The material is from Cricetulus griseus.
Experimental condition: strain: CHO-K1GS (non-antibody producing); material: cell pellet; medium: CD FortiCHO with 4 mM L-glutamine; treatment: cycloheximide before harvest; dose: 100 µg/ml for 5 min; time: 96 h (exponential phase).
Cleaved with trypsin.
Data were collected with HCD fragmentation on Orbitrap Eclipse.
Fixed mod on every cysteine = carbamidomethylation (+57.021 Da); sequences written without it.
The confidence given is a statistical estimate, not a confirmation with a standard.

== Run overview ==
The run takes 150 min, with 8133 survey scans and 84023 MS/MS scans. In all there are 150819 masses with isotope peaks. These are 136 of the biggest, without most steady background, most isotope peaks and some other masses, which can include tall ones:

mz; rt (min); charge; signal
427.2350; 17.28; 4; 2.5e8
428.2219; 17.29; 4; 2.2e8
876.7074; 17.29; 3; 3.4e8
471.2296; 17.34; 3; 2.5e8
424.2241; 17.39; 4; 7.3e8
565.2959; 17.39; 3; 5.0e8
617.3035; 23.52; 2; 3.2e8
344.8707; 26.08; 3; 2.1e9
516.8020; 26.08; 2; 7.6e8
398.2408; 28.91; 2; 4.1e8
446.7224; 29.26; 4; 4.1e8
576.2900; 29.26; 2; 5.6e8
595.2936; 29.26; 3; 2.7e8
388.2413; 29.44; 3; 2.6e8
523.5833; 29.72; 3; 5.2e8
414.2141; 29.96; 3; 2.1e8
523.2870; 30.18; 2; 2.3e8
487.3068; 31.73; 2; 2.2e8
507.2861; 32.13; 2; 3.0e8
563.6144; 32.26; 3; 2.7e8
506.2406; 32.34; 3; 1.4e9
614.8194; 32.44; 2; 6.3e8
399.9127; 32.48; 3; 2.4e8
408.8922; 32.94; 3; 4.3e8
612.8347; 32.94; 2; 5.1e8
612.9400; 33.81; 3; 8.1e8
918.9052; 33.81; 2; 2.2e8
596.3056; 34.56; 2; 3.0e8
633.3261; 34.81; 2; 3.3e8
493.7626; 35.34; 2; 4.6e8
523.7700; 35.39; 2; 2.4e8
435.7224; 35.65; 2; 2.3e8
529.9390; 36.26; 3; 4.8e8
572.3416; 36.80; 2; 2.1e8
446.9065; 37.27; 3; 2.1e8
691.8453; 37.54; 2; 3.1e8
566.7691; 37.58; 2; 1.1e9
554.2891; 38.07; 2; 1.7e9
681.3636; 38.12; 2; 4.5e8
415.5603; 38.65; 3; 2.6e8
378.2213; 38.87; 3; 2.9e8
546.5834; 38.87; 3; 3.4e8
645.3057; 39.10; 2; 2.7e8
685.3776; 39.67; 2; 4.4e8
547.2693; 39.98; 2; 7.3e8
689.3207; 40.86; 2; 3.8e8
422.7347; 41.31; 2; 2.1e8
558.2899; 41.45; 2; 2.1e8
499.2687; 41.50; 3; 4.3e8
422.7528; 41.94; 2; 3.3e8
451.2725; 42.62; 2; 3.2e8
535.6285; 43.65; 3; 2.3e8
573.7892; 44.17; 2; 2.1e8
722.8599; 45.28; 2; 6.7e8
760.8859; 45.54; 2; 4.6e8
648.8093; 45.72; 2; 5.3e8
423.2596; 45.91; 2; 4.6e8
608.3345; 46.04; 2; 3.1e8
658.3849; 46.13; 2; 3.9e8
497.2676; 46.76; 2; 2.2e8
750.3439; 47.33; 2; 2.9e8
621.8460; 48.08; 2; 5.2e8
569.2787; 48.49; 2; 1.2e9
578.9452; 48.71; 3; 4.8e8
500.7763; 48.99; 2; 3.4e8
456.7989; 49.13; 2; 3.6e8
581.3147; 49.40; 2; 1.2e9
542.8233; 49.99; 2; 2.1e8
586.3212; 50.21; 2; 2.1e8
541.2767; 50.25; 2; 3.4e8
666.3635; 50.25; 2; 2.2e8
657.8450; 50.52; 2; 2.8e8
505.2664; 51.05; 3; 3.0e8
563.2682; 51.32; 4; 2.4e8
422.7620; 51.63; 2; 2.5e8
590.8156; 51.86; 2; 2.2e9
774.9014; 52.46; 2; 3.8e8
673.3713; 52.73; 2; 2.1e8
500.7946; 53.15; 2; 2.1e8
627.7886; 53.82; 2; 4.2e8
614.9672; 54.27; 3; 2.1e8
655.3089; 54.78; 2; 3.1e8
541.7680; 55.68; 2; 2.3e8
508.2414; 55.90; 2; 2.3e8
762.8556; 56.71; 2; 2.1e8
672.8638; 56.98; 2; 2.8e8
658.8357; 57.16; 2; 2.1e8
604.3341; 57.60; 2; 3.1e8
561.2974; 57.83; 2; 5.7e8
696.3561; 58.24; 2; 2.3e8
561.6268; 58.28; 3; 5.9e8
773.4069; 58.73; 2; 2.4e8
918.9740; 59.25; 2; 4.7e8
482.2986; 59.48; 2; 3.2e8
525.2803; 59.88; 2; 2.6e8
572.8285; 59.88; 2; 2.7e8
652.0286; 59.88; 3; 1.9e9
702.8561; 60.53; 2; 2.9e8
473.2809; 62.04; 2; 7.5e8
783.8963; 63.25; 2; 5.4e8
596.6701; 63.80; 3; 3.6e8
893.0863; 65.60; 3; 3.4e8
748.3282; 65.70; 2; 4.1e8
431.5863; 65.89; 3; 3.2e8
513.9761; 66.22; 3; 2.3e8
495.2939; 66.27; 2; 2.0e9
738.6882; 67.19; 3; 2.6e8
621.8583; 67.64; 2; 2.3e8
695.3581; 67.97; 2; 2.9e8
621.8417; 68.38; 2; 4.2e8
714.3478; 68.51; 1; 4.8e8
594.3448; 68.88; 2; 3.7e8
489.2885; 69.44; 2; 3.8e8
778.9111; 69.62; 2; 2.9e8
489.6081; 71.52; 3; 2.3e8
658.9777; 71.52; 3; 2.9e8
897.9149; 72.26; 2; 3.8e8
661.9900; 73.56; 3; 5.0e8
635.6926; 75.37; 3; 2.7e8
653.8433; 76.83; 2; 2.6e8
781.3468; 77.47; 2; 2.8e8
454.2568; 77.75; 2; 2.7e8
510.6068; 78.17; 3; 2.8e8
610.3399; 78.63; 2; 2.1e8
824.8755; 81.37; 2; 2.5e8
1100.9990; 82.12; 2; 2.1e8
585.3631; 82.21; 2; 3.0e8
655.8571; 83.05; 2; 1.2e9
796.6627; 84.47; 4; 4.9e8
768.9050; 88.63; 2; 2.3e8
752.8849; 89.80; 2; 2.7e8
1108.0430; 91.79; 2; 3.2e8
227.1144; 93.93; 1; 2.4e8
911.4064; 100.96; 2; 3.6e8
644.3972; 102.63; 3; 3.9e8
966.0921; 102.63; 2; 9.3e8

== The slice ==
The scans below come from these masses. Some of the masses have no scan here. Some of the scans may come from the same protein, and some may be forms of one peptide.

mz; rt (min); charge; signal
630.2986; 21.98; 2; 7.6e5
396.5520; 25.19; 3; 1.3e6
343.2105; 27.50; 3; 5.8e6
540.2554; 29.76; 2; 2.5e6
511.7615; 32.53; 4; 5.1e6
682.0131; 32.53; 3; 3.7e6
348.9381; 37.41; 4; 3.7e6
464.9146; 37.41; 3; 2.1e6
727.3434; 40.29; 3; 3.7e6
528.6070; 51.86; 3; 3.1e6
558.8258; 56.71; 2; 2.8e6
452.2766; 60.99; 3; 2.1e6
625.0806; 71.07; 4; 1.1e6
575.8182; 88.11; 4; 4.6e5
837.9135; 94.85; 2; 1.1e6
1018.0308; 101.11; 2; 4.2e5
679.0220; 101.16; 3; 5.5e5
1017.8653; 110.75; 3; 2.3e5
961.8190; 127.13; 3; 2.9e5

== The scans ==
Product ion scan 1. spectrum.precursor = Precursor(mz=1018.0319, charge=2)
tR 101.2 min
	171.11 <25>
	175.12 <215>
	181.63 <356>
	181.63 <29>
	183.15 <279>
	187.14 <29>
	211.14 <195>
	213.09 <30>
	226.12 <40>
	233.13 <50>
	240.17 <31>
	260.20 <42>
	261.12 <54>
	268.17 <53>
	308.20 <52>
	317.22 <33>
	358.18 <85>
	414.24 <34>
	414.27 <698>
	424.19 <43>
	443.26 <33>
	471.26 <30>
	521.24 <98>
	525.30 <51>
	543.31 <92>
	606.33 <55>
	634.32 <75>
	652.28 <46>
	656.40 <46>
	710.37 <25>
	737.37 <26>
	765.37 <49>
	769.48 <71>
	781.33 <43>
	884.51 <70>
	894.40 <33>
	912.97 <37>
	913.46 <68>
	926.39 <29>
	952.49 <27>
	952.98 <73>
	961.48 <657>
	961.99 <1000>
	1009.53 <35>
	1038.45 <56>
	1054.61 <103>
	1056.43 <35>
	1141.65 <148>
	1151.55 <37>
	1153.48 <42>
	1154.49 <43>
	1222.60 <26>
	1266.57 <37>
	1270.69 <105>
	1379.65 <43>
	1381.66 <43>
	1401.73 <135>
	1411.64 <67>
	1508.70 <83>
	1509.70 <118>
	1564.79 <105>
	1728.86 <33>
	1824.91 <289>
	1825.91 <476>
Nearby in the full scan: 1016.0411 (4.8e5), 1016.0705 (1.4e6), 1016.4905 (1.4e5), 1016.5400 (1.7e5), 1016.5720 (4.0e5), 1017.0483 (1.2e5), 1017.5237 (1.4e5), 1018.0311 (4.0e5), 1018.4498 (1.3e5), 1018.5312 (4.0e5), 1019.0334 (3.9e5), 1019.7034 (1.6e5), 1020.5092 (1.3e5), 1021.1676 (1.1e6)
Ranked matches:
- LPPYYMESGIDLLEPGIK (99%)
Annotated peaks:
internal GI: 171.11
a2+: 183.15
b2+: 211.14
internal PY-CO: 233.13
y2+: 260.20
internal PY: 261.12
internal PGI: 268.17
b3+: 308.20
y3+: 317.22
internal PPY: 358.18
y4+: 414.27
internal PYY: 424.19
a4+: 443.26
b4+: 471.26
internal PPYY: 521.24
y5-H2O+: 525.30
y5+: 543.31
a5+: 606.33
b5+: 634.32
internal PPYYM: 652.28
y6+: 656.40
a6+: 737.37
b6+: 765.37
y7+: 769.48
internal PPYYME: 781.33
y8+: 884.51
b7+: 894.40
y16++: 912.97
y17-H2O++: 952.49
y17++: 961.48
y17++ isotope: 961.99
b9+: 1038.45
y10+: 1054.61
y11+: 1141.65
b10+: 1151.55
b11+: 1266.57
y12+: 1270.69
b12+: 1379.65
y13+: 1401.73
y14+: 1564.79
y16+: 1824.91
y16+ isotope: 1825.91

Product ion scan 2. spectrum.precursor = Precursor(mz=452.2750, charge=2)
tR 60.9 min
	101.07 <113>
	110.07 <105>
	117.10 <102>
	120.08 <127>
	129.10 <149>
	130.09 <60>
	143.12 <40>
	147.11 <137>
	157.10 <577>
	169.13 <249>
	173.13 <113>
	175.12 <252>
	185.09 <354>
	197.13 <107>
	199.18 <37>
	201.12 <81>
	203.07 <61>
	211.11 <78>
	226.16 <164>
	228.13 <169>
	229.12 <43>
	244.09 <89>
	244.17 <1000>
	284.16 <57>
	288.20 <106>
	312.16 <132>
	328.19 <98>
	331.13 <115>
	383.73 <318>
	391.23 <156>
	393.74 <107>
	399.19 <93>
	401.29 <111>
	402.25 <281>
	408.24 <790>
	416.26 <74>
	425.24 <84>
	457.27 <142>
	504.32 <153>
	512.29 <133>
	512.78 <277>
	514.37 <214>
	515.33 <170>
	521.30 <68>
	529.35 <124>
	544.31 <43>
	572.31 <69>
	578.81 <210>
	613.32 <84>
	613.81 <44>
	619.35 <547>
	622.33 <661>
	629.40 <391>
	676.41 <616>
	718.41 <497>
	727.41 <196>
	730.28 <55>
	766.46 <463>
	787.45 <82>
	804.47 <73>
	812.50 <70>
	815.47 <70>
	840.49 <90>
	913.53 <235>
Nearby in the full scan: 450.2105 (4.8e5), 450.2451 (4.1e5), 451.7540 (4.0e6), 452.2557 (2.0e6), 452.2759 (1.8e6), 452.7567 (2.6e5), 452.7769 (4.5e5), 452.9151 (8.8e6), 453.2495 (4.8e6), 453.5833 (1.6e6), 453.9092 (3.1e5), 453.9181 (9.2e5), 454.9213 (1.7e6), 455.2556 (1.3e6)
Ranked matches:
- VQFLQLR (90%)
Annotated peaks:
imm Q: 101.07
imm F: 120.08
y1+: 175.12
b2-NH3+: 211.11
b2+: 228.13
y2+: 288.20
y3+: 416.26
y4+: 529.35
y5+: 676.41
y6-NH3+: 787.45
y6+: 804.47
Probable co-eluting peptide: SPVDLFPK, charge 2, m/z 451.75; its peaks: y1+ 147.11, b2+ 185.09, y2+ 244.17, b3+ 284.16, y3+ 391.23, b4+ 399.19, y4+ 504.32, y5+ 619.35, y6+ 718.41, y7+ 815.47

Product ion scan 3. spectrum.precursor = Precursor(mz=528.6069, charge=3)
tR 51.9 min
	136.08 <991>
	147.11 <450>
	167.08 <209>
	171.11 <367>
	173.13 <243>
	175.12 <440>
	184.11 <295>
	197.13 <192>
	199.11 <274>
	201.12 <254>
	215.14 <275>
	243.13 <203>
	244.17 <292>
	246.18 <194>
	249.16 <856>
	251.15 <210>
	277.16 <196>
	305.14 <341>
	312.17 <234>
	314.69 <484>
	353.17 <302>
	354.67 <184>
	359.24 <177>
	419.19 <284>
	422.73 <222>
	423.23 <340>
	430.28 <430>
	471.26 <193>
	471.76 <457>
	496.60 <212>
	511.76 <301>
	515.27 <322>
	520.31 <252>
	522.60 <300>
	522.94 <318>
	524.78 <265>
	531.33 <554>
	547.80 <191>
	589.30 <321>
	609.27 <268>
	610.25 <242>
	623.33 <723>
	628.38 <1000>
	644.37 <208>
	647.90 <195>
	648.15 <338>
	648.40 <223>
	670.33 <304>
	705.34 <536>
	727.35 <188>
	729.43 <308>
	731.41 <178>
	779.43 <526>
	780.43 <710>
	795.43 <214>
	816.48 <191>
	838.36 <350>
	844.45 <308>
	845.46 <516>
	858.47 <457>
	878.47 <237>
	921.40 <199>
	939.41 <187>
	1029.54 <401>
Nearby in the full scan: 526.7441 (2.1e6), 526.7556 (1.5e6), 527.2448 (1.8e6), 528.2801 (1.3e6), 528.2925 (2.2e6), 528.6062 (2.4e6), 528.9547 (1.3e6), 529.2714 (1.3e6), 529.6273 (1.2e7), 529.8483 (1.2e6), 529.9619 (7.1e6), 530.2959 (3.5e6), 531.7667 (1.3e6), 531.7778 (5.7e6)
Ranked matches:
- QMVMHVETPTAALR (99%)
Annotated peaks:
y1+: 175.12
b5-H2O++: 305.14
y6++: 314.69
b6-H2O++: 354.67
y3+: 359.24
b7-H2O++: 419.19
y4+: 430.28
prec-H2O+++: 522.60
prec-H2O+++ isotope: 522.94
y5+: 531.33
y10++: 547.80
b5-H2O+: 609.27
b5-NH3+: 610.25
y6+: 628.38
y7+: 729.43
b7-NH3+: 838.36
y8+: 858.47
b8-NH3+: 939.41

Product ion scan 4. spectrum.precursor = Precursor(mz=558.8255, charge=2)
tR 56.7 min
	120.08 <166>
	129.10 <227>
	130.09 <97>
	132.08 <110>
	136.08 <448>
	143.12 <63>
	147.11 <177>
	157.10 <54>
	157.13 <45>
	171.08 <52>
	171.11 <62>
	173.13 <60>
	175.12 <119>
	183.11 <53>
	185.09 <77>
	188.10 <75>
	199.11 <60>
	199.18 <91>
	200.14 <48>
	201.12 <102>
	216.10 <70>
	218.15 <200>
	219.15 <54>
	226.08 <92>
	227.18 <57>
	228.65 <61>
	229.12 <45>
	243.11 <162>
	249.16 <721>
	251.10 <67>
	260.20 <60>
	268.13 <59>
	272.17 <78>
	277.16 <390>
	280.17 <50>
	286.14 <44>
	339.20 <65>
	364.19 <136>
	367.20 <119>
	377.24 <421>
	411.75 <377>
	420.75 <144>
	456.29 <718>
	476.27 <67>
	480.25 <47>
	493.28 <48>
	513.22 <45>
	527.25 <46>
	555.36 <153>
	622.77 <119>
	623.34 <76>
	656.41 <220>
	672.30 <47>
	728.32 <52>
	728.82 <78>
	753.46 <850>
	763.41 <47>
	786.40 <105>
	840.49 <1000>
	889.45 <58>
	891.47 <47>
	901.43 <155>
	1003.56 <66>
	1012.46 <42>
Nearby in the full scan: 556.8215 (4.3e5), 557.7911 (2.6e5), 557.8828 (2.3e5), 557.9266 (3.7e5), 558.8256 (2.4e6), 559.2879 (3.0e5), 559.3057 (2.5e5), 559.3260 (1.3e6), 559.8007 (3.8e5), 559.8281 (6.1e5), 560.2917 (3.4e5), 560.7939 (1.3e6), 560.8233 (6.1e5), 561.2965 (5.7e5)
Ranked matches:
- LYSPTVPLAR (99%)
Annotated peaks:
imm Y: 136.08
internal SP-CO: 157.10
internal PT-CO: 171.11
internal TV-CO: 173.13
y1+: 175.12
internal TV-H2O: 183.11
internal SP: 185.09
internal PT: 199.11
internal TV: 201.12
a2+: 249.16
internal YS: 251.10
internal SPT-H2O: 268.13
b2+: 277.16
internal SPT: 286.14
b3+: 364.19
y7++: 377.24
y8-H2O++: 411.75
y8++: 420.75
y4+: 456.29
y9-H2O++: 493.28
y5+: 555.36
y6+: 656.41
y7+: 753.46
y8+: 840.49
y9+: 1003.56

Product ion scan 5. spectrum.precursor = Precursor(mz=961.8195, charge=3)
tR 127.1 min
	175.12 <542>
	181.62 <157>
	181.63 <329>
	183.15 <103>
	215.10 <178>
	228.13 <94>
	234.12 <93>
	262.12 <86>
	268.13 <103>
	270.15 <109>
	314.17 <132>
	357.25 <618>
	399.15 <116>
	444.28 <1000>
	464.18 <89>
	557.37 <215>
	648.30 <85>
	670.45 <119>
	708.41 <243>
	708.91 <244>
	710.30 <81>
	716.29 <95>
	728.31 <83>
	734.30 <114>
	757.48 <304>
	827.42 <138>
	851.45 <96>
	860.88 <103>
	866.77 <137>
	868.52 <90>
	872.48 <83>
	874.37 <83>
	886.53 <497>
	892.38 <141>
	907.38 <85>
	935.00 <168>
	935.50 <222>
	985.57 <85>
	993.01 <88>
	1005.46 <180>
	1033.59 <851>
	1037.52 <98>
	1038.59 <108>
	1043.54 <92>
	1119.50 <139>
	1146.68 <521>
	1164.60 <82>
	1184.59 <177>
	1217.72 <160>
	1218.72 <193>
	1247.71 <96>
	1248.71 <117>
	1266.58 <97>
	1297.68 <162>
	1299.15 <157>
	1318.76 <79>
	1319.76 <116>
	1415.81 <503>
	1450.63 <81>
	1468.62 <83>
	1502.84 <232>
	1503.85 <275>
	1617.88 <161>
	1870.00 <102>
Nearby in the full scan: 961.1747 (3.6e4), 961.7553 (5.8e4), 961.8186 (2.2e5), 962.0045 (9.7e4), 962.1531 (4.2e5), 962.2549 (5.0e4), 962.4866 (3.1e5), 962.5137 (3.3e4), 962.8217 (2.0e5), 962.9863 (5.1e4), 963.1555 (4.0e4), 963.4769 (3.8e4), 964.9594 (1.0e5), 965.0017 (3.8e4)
Ranked matches:
- VDVSDSMSALNFDSPTALFESLISPIK (99%)
Annotated peaks:
b2+: 215.10
internal LN: 228.13
internal NF-CO: 234.12
internal NF: 262.12
internal PTA: 270.15
b3+: 314.17
y3+: 357.25
y4+: 444.28
internal NFDS: 464.18
y5+: 557.37
y6+: 670.45
y13++: 708.41
y13++ isotope: 708.91
b7-H2O+: 716.29
b7+: 734.30
y7+: 757.48
y8-H2O+: 868.52
b9-H2O+: 874.37
y8+: 886.53
b9+: 892.38
b10+: 1005.46
y9+: 1033.59
b11+: 1119.50
y10+: 1146.68
y11+: 1217.72
y11+ isotope: 1218.72
b12+: 1266.58
y12+: 1318.76
y12+ isotope: 1319.76
y13+: 1415.81
b14+: 1468.62
y14+: 1502.84
y14+ isotope: 1503.85
y15+: 1617.88

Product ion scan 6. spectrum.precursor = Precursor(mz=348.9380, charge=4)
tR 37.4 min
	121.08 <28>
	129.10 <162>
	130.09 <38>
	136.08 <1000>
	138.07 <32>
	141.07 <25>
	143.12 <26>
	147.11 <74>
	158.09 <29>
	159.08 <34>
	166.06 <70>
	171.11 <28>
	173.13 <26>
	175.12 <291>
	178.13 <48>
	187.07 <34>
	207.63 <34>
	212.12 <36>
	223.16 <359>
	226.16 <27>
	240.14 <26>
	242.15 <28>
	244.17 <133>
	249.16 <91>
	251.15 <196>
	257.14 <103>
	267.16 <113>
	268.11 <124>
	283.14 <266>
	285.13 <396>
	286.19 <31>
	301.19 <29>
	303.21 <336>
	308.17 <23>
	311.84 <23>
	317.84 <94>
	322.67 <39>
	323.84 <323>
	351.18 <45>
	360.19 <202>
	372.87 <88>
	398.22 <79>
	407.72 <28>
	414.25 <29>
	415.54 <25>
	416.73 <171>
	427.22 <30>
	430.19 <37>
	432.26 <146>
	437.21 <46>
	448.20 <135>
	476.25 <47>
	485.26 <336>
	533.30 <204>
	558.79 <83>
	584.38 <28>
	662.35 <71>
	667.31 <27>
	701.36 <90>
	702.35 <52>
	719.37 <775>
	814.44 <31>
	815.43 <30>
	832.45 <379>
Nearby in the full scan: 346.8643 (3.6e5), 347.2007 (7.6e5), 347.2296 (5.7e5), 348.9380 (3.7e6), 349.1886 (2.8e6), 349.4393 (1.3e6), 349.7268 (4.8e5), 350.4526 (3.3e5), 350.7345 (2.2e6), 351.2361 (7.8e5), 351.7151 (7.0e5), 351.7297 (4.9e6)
Ranked matches:
- LYFHIGETEKR (99%)
Annotated peaks:
imm Y: 136.08
internal IG-CO: 143.12
y1-NH3+: 158.09
internal GE-CO: 159.08
internal IG: 171.11
y1+: 175.12
internal GE: 187.07
y3-H2O++: 207.63
internal HI-CO: 223.16
a2+: 249.16
internal HI: 251.15
internal FH-CO: 257.14
y4++: 267.16
internal FH: 285.13
y2-NH3+: 286.19
y2+: 303.21
internal HIG: 308.17
y5-H2O++: 322.67
y8+++: 323.84
y6-H2O++: 351.18
y6++: 360.19
y9+++: 372.87
internal FHI: 398.22
y7-H2O++: 407.72
y3-H2O+: 414.25
y7++: 416.73
y10+++: 427.22
y3+: 432.26
internal HIGE: 437.21
internal YFH: 448.20
y8-H2O++: 476.25
y8++: 485.26
y4+: 533.30
y9++: 558.79
y5+: 662.35
y6-H2O+: 701.36
y6-NH3+: 702.35
y6+: 719.37
y7-H2O+: 814.44
y7-NH3+: 815.43
y7+: 832.45

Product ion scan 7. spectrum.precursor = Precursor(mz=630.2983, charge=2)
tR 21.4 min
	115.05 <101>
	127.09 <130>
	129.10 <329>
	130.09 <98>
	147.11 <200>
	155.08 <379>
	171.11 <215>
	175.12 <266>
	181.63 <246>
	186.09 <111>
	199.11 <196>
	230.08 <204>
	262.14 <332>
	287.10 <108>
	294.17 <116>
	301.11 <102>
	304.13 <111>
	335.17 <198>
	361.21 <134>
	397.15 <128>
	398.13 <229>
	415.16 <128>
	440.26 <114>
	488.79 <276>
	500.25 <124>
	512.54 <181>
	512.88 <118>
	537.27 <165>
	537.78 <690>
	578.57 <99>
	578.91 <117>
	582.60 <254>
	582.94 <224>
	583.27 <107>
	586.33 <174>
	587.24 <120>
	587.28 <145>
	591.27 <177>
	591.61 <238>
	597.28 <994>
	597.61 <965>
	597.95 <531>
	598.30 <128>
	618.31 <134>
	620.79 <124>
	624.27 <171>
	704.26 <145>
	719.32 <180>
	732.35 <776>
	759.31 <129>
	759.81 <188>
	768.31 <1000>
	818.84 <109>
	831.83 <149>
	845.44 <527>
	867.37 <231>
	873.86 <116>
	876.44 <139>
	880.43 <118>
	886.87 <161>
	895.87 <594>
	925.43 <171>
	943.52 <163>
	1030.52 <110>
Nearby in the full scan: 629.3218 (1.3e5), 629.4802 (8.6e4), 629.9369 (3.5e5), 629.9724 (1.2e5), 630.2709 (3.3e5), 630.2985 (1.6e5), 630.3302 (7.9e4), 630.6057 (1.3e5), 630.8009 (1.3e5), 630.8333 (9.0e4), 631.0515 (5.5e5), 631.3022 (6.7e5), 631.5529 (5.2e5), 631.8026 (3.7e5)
Ranked matches:
- GGDGQINEQVDK (99%)
Annotated peaks:
b2+: 115.05
y1-H2O+: 129.10
y1-NH3+: 130.09
y1+: 147.11
b3+: 230.08
y2+: 262.14
b4+: 287.10
internal DGQ: 301.11
y3+: 361.21
b5-H2O+: 397.15
b5-NH3+: 398.13
b5+: 415.16
y5+: 618.31
y6+: 732.35
y7+: 845.44
y9+: 1030.52

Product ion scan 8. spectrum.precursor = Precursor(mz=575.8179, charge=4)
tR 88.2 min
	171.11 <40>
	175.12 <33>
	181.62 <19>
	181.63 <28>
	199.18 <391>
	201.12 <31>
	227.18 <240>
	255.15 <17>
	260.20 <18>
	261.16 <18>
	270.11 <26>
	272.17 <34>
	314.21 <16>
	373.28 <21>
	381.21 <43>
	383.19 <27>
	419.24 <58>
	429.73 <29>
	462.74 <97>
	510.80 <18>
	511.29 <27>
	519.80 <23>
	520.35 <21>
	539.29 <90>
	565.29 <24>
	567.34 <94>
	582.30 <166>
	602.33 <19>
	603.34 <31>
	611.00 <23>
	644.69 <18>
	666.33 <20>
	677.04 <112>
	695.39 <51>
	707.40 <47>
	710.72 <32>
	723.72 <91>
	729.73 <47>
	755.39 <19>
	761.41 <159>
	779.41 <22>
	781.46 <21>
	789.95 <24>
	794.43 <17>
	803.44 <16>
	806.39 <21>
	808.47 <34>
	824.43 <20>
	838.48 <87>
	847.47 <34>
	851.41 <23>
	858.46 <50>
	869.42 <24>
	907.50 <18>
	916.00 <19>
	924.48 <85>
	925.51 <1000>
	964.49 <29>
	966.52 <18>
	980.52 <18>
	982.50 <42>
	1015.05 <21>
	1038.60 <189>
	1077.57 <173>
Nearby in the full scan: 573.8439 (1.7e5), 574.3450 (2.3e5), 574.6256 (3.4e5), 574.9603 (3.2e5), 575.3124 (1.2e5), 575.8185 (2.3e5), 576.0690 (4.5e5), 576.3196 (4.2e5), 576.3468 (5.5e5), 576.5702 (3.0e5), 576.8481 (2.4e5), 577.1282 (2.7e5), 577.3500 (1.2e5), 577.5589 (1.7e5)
Ranked matches:
- IGTPTHDFILKPGDLLYFPR (99%)
Annotated peaks:
b2+: 171.11
y1+: 175.12
y2-NH3+: 255.15
internal PGD: 270.11
y2+: 272.17
internal PGDL: 383.19
y3+: 419.24
y9++: 539.29
y4+: 582.30
y10++: 603.34
y15+++: 611.00
y16+++: 644.69
b18+++: 677.04
y5+: 695.39
y18+++: 710.72
y19+++: 729.73
y13++: 789.95
b15-H2O++: 794.43
b15++: 803.44
y6+: 808.47
y14++: 847.47
b8-H2O+: 851.41
b8+: 869.42
y15++: 916.00
b9-H2O+: 964.49
y16++: 966.52
y8+: 980.52
b9+: 982.50
b18++: 1015.05
y9+: 1077.57

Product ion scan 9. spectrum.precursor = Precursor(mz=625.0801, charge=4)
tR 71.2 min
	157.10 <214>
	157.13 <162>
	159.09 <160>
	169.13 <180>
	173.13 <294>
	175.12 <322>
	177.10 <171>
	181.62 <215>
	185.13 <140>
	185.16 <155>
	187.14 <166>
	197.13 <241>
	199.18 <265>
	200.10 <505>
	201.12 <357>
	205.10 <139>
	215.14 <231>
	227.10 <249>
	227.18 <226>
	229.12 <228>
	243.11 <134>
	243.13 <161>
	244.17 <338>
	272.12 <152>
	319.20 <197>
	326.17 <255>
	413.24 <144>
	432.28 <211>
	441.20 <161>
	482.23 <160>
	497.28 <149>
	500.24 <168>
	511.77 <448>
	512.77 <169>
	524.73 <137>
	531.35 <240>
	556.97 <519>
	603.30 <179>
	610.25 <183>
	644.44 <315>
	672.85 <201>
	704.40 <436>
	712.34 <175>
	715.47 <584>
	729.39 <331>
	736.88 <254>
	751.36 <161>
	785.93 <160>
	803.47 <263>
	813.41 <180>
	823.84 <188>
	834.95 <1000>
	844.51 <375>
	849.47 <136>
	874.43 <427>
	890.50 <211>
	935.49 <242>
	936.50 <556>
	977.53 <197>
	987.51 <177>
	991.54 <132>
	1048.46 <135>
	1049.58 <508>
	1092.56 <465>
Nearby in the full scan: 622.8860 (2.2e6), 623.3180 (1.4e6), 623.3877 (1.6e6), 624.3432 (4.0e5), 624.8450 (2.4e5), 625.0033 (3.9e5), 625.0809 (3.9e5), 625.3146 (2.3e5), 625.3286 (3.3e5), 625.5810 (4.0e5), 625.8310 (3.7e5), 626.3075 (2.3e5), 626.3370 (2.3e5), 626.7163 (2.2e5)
Ranked matches:
- QIWSGSAVPVEDLKLPTDEEKR (60%)
- anything else (40%)
Annotated peaks:
imm W: 159.09
y1+: 175.12
y14+++: 556.97
b7-H2O+: 712.34
y12++: 736.88
y14++: 834.95
y7+: 874.43
y8+: 987.51

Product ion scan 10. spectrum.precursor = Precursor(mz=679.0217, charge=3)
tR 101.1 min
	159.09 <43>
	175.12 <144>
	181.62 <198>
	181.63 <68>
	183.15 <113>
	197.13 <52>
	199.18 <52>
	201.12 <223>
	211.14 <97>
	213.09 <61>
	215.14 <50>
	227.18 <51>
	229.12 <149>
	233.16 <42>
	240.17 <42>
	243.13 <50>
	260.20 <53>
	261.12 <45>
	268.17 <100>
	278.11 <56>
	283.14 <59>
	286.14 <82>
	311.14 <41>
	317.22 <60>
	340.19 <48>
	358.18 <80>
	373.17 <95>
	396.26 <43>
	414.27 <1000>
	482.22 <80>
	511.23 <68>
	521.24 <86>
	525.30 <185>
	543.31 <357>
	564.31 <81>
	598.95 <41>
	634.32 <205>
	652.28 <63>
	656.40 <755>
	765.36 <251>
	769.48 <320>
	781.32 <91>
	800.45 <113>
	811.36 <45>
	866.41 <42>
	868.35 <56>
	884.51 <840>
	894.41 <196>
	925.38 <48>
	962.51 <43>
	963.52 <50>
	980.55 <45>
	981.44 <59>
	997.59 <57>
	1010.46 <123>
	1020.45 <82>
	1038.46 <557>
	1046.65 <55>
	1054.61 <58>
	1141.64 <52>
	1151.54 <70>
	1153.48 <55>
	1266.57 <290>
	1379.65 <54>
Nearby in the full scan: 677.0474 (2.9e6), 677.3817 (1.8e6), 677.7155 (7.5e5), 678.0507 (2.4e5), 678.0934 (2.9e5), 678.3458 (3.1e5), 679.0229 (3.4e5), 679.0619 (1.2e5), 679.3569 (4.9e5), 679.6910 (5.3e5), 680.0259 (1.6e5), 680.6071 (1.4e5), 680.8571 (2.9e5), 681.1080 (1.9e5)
The same neutral mass as scan 1, in a different charge state and at about the same time. The peaks in common include that scan's y3+, y4+, y5+, y6+, y7+, y8+, y10+ and y11+.
Ranked matches:
- LPPYYMESGIDLLEPGIK (98%)
Annotated peaks:
a2+: 183.15
internal LL-CO: 199.18
internal ID-CO: 201.12
b2+: 211.14
internal LE-CO: 215.14
internal LL: 227.18
internal ID: 229.12
internal LE: 243.13
y2+: 260.20
internal PY: 261.12
internal PGI: 268.17
internal GID: 286.14
y3+: 317.22
internal LEP: 340.19
internal PPY: 358.18
internal SGID: 373.17
y4-H2O+: 396.26
y4+: 414.27
internal PPYY: 521.24
y5-H2O+: 525.30
y5+: 543.31
b5+: 634.32
internal PPYYM: 652.28
y6+: 656.40
b6+: 765.36
y7+: 769.48
internal PPYYME: 781.32
a7+: 866.41
y8+: 884.51
b7+: 894.41
b8+: 981.44
y9+: 997.59
a9+: 1010.46
b9-H2O+: 1020.45
b9+: 1038.46
y10+: 1054.61
y11+: 1141.64
b10+: 1151.54
b11+: 1266.57
b12+: 1379.65

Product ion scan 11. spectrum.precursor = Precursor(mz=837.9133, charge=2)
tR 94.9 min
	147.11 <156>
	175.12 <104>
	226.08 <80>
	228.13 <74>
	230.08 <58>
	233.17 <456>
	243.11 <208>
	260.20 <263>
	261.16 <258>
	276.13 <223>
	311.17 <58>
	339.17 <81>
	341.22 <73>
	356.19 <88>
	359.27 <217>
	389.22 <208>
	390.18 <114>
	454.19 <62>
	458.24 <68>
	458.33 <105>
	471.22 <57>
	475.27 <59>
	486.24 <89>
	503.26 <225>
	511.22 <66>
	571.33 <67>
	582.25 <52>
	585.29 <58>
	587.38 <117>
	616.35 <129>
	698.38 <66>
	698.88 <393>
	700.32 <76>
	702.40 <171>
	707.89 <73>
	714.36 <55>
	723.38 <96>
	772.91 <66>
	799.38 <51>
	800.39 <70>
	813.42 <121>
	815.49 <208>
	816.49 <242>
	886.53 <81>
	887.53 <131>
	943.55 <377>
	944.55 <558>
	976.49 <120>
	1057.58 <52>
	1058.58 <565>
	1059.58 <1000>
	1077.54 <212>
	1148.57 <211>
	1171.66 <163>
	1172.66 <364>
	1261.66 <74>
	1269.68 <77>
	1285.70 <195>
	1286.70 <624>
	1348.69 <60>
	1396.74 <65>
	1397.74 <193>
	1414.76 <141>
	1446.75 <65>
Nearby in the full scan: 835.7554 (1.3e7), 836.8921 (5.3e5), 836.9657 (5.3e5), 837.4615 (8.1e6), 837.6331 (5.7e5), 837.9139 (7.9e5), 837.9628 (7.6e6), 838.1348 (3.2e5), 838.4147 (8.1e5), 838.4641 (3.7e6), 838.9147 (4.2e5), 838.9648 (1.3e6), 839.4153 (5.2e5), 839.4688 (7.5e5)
Ranked matches:
- NDPSLATYYQSLFR (90%)
Annotated peaks:
y1+: 175.12
b2+: 230.08
y12++: 723.38
y6+: 813.42
y7+: 976.49
y8+: 1077.54
y9+: 1148.57
y10+: 1261.66
y11+: 1348.69
Probable co-eluting peptide: IFQNLDGALDEVVLK, charge 2, m/z 837.46; its peaks: y1+ 147.11, y2+ 260.20, b2+ 261.16, y3+ 359.27, b3+ 389.22, y4+ 458.33, b4+ 503.26, y5+ 587.38, b5+ 616.35, y6+ 702.40, y7+ 815.49, y8+ 886.53, y9+ 943.55, y10+ 1058.58, y11+ 1171.66, y12+ 1285.70

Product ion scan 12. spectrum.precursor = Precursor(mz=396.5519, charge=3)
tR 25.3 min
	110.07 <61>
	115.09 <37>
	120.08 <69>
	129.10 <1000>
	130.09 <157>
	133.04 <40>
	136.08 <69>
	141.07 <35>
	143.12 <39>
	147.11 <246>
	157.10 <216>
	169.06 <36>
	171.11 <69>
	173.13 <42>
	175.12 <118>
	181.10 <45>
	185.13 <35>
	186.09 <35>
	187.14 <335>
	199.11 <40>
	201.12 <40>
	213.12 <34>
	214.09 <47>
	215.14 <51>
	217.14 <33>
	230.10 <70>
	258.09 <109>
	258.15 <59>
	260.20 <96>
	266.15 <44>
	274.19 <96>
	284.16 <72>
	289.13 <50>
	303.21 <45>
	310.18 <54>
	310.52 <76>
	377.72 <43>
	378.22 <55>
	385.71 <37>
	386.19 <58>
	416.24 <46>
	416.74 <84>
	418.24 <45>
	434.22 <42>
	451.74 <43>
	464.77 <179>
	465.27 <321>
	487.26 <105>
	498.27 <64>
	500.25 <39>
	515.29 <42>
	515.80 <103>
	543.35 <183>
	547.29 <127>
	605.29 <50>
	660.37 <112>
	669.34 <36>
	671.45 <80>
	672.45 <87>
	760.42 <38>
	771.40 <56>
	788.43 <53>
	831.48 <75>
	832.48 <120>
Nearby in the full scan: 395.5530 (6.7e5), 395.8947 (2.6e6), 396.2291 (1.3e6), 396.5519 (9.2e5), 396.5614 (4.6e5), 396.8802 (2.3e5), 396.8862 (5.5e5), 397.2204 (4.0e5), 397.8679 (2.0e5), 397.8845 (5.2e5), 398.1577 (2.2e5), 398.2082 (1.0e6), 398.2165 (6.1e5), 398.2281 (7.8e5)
Ranked matches:
- TLANQLEDRK (99%)
Annotated peaks:
y1-H2O+: 129.10
y1-NH3+: 130.09
y1+: 147.11
a2+: 187.14
b2+: 215.14
y2+: 303.21
y6-H2O++: 385.71
y3+: 418.24
y7++: 451.74
y8++: 487.26
y4+: 547.29
y5+: 660.37
y6-NH3+: 771.40
y6+: 788.43
Probable co-eluting peptide: GVTPCKPSVIK, charge 3, m/z 395.89; its peaks: b2+ 157.10, b3+ 258.15, y2+ 260.20, y5+ 543.35, y6+ 671.45, y7+ 831.48

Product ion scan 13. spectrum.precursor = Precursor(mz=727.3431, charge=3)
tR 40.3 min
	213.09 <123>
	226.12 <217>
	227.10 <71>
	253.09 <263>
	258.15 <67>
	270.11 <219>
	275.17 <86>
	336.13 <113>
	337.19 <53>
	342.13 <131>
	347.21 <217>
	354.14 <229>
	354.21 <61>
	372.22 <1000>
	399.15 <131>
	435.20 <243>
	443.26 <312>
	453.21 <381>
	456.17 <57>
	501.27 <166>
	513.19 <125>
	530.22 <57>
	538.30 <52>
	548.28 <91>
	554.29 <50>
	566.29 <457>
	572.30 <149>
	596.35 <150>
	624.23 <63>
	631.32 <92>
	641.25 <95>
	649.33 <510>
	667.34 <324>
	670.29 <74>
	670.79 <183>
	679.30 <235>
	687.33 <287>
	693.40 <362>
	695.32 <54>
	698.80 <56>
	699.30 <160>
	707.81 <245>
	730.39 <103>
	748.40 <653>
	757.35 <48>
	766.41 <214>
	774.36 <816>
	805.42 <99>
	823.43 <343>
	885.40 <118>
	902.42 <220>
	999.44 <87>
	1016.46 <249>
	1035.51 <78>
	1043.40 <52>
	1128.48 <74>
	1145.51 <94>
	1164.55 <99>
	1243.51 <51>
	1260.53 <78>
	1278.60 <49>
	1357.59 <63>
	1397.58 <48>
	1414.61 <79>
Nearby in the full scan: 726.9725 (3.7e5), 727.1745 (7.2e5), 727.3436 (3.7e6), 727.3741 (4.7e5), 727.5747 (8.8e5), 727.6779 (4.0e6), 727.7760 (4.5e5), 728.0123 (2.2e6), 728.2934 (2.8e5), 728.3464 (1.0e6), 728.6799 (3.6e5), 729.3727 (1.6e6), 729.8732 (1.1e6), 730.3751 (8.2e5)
Ranked matches:
- DHTVITVGPDENQSDEAPQK (99%)
Annotated peaks:
internal PD: 213.09
internal PQ: 226.12
b2+: 253.09
y2-NH3+: 258.15
internal GPD: 270.11
y2+: 275.17
b3-H2O+: 336.13
internal PDE: 342.13
b3+: 354.14
y3-H2O+: 354.21
y3+: 372.22
internal GPDE: 399.15
b4-H2O+: 435.20
y4+: 443.26
b4+: 453.21
internal PDEN: 456.17
a5+: 538.30
b5-H2O+: 548.28
y5-H2O+: 554.29
b5+: 566.29
y5+: 572.30
b6-H2O+: 649.33
b6+: 667.34
y12-NH3++: 670.79
y12++: 679.30
y6+: 687.33
b13-NH3++: 695.32
y13-H2O++: 698.80
y13-NH3++: 699.30
y13++: 707.81
b7-H2O+: 748.40
y14++: 757.35
b7+: 766.41
y7+: 774.36
b8-H2O+: 805.42
b8+: 823.43
y8-NH3+: 885.40
y8+: 902.42
y9-NH3+: 999.44
y9+: 1016.46
b10+: 1035.51
y10-NH3+: 1128.48
y10+: 1145.51
b11+: 1164.55
y11-NH3+: 1243.51
y11+: 1260.53
b12+: 1278.60
y12+: 1357.59
y13-NH3+: 1397.58
y13+: 1414.61

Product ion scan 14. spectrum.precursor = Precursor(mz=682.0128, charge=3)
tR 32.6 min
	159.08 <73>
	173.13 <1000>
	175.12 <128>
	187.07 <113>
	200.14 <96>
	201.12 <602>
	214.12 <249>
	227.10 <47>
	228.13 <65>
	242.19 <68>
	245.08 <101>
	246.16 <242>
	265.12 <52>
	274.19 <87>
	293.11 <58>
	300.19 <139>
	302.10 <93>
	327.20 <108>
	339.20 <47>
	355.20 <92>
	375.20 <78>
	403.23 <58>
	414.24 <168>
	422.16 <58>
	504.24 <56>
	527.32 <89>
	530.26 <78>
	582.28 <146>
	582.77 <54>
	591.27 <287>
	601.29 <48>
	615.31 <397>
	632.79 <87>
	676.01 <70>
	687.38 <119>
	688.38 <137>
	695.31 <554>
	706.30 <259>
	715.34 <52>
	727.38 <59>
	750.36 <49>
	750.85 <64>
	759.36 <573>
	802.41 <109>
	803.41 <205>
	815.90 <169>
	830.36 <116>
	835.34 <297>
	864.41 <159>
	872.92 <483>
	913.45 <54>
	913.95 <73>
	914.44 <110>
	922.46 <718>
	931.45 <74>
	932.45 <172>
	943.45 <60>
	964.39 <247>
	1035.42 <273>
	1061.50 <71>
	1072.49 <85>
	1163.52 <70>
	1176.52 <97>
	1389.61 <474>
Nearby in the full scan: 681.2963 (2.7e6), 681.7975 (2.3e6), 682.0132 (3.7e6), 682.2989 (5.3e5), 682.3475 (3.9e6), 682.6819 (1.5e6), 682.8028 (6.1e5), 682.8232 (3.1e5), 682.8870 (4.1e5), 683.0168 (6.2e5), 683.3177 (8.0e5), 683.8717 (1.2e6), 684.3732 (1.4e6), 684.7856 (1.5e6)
Ranked matches:
- SIVNIKPEKAEEDSEEAR (99%)
Annotated peaks:
a2+: 173.13
y1+: 175.12
internal KA: 200.14
b2+: 201.12
internal VN: 214.12
internal PE: 227.10
internal NI: 228.13
internal IK: 242.19
internal ED: 245.08
y2+: 246.16
b3+: 300.19
internal IVN: 327.20
internal KPE: 355.20
y3+: 375.20
b4+: 414.24
y4+: 504.24
b5+: 527.32
y5+: 591.27
y16+++: 615.31
prec-H2O+++: 676.01
y12++: 695.31
y6+: 706.30
b13++: 727.38
y13-H2O++: 750.36
y13-H2O++ isotope: 750.85
y13++: 759.36
y14++: 815.90
y7+: 835.34
y15-NH3++: 864.41
y15++: 872.92
y16-H2O++: 913.45
y16-NH3++: 913.95
y16-NH3++ isotope: 914.44
y16++: 922.46
y8+: 964.39
y9+: 1035.42
y10+: 1163.52
y12+: 1389.61

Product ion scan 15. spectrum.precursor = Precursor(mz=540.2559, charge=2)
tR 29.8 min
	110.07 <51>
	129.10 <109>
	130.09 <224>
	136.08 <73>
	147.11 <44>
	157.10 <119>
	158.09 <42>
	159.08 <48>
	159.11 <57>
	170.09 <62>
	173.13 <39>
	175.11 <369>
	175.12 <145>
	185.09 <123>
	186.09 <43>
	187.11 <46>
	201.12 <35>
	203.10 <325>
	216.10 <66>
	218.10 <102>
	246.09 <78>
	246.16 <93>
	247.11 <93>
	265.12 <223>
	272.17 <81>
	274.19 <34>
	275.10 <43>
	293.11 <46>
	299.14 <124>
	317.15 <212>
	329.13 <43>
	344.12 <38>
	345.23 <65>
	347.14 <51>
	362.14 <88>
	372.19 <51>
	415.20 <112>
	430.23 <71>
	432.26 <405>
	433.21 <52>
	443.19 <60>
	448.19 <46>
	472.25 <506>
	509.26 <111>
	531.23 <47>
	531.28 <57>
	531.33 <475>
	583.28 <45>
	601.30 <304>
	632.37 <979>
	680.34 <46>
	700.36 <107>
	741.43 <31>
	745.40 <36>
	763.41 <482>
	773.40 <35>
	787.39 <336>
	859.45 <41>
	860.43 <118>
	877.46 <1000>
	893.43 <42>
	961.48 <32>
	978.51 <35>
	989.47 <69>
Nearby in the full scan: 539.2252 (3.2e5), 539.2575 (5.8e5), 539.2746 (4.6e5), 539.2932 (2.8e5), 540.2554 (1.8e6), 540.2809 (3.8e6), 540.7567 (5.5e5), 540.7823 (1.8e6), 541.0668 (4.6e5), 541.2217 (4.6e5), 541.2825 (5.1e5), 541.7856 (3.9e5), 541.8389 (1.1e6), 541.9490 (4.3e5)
Ranked matches:
- EYSVEPEAR (99%)
Annotated peaks:
imm Y: 136.08
y1-NH3+: 158.09
y1+: 175.12
y2+: 246.16
a2+: 265.12
b2-H2O+: 275.10
b2+: 293.11
b3-H2O+: 362.14
y4+: 472.25
y5-H2O+: 583.28
y5+: 601.30
y6+: 700.36
y7+: 787.39
Probable co-eluting peptide: TTNMTVSAVR, charge 2, m/z 540.28; its peaks: b2+ 203.10, y2+ 274.19, b3+ 317.15, y3+ 345.23, y4+ 432.26, b4+ 448.19, y5+ 531.33, y6+ 632.37, y7+ 763.41, y8+ 877.46, y9+ 978.51

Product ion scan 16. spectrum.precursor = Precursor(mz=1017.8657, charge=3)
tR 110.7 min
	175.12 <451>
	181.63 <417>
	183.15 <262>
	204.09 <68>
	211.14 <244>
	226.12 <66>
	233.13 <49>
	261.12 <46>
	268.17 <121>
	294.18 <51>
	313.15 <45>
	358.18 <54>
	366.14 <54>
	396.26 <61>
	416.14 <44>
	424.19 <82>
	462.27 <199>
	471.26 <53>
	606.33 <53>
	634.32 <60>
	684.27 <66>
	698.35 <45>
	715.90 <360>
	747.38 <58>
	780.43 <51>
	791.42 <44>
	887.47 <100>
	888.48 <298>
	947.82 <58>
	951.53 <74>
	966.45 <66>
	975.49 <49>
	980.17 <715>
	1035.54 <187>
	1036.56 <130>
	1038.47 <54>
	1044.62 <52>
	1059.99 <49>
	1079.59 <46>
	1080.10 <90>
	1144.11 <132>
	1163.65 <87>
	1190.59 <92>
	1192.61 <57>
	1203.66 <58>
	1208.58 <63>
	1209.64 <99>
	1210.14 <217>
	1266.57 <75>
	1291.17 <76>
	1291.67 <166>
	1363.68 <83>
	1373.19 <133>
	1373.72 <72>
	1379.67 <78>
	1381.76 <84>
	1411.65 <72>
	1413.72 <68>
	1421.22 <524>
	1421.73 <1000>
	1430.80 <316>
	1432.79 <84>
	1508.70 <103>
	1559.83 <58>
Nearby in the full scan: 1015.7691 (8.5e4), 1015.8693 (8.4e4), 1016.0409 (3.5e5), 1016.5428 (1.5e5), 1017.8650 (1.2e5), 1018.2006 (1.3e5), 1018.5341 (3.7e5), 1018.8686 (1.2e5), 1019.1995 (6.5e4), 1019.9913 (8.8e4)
Relative to scan 1, this peptide measures about 1016.53 Da heavier. The peaks in common include that scan's b2+, b4+, b5+, b9+ and b11+. Moved by the same mass, divided by the ion's charge: scan 1's y4+ to 1430.80 (y13+ here), y5+ to 1559.83 (y14+ here), y16++ to 1421.22 (y25++ here).
Ranked matches:
- LPPYYMESGIDLLEPGIKFPTLDSTVR (99%)
Annotated peaks:
y1+: 175.12
a2+: 183.15
b2+: 211.14
internal PY-CO: 233.13
internal PY: 261.12
internal PGI: 268.17
internal PPY: 358.18
internal PGIK: 396.26
internal PYY: 424.19
y4+: 462.27
b4+: 471.26
a5+: 606.33
b5+: 634.32
internal PYYME: 684.27
y13++: 715.90
y14++: 780.43
y8+: 888.48
y25+++: 947.82
y26+++: 980.17
y9+: 1035.54
b9+: 1038.47
y20++: 1079.59
y21++: 1144.11
y10+: 1163.65
y22++: 1209.64
y22++ isotope: 1210.14
b11+: 1266.57
y23++: 1291.17
y23++ isotope: 1291.67
y24-H2O++: 1363.68
y25++: 1421.22
y25++ isotope: 1421.73
y13+: 1430.80
y14+: 1559.83

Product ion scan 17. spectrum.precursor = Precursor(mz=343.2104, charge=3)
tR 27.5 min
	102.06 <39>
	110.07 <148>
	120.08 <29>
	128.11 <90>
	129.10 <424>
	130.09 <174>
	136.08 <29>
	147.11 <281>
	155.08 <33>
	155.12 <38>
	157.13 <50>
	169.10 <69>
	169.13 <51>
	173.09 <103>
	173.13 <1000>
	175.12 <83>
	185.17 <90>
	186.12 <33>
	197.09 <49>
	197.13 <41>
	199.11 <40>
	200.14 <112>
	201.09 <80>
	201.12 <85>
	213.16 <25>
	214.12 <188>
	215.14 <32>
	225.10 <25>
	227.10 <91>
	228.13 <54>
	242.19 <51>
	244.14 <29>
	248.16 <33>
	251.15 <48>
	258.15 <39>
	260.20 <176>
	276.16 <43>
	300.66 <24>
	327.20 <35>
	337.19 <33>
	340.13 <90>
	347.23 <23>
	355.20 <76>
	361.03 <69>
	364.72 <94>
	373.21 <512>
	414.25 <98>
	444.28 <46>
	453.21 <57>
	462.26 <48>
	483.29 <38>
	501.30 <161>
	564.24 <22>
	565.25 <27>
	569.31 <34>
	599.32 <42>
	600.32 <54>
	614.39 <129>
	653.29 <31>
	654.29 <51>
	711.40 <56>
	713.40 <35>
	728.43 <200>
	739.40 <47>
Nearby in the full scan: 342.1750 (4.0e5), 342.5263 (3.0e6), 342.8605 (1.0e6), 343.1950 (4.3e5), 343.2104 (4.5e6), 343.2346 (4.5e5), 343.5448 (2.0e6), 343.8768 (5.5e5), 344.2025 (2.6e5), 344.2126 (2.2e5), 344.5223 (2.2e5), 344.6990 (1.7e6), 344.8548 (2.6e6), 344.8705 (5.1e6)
Against scan 14, this peptide measures about 1016.41 Da lighter. The peaks in common include scan 14's b2+. Shifted by that mass, divided by the ion's charge: that scan's y10+ to 147.11 (y1+ here), y12+ to 373.21 (y3+ here), y15++ to 364.72 (y6++ here), y16++ to 414.25 (y7++ here).
Ranked matches:
- SIVNIKPEK (99%)
Annotated peaks:
imm E: 102.06
y1-H2O+: 129.10
y1-NH3+: 130.09
y1+: 147.11
a2+: 173.13
internal IV-CO: 185.17
internal VN-CO: 186.12
internal PE-CO: 199.11
internal NI-CO: 200.14
b2+: 201.12
internal IV: 213.16
internal VN: 214.12
internal PE: 227.10
internal NI: 228.13
internal IK: 242.19
y2-H2O+: 258.15
y2+: 276.16
internal IVN: 327.20
y3-H2O+: 355.20
y6++: 364.72
y3+: 373.21
y7++: 414.25
y4-H2O+: 483.29
y4+: 501.30
y5+: 614.39
y6-NH3+: 711.40
y6+: 728.43

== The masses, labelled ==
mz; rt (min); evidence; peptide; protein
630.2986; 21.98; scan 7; GGDGQINEQVDK; Pex14
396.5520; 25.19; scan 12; TLANQLEDRK; Riox2
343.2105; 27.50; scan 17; SIVNIKPEK; Cdc37
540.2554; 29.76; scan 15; EYSVEPEAR; Riox2
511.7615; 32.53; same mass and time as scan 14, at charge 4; SIVNIKPEKAEEDSEEAR; Cdc37
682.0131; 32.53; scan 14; SIVNIKPEKAEEDSEEAR; Cdc37
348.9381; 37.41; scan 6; LYFHIGETEKR; Tmed4
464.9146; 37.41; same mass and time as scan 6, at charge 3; LYFHIGETEKR; Tmed4
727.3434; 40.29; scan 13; DHTVITVGPDENQSDEAPQK; Riox2
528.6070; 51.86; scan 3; QMVMHVETPTAALR; Riox2
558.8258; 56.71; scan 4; LYSPTVPLAR; Riox2
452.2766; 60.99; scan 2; VQFLQLR; Riox2
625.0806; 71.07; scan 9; QIWSGSAVPVEDLKLPTDEEKR (uncertain); Riox2, if the peptide is right
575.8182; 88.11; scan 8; IGTPTHDFILKPGDLLYFPR; Riox2
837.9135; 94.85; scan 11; NDPSLATYYQSLFR; Riox2
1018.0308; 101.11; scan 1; LPPYYMESGIDLLEPGIK; Riox2
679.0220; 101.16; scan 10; LPPYYMESGIDLLEPGIK; Riox2
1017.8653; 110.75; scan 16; LPPYYMESGIDLLEPGIKFPTLDSTVR; Riox2
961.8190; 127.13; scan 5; VDVSDSMSALNFDSPTALFESLISPIK; Riox2

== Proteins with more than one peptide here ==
- Scans 1, 2, 3, 4, 5, 8, 10, 11, 12, 13, 15 and 16: 11 peptides of Bifunctional lysine-specific demethylase and histidyl-hydroxylase (Riox2, A0A061I8U2). These scans cover residues 24-50, 69-82, 119-125, 198-236, 293-306, 314-323, 339-365 and 370-389 of its 465 residues. Scan 9 may belong here too.
- Scans 14 and 17: 2 peptides of Hsp90 co-chaperone Cdc37 (Cdc37, A0A9J7GWX8). These scans cover residues 177-194 of its 428 residues.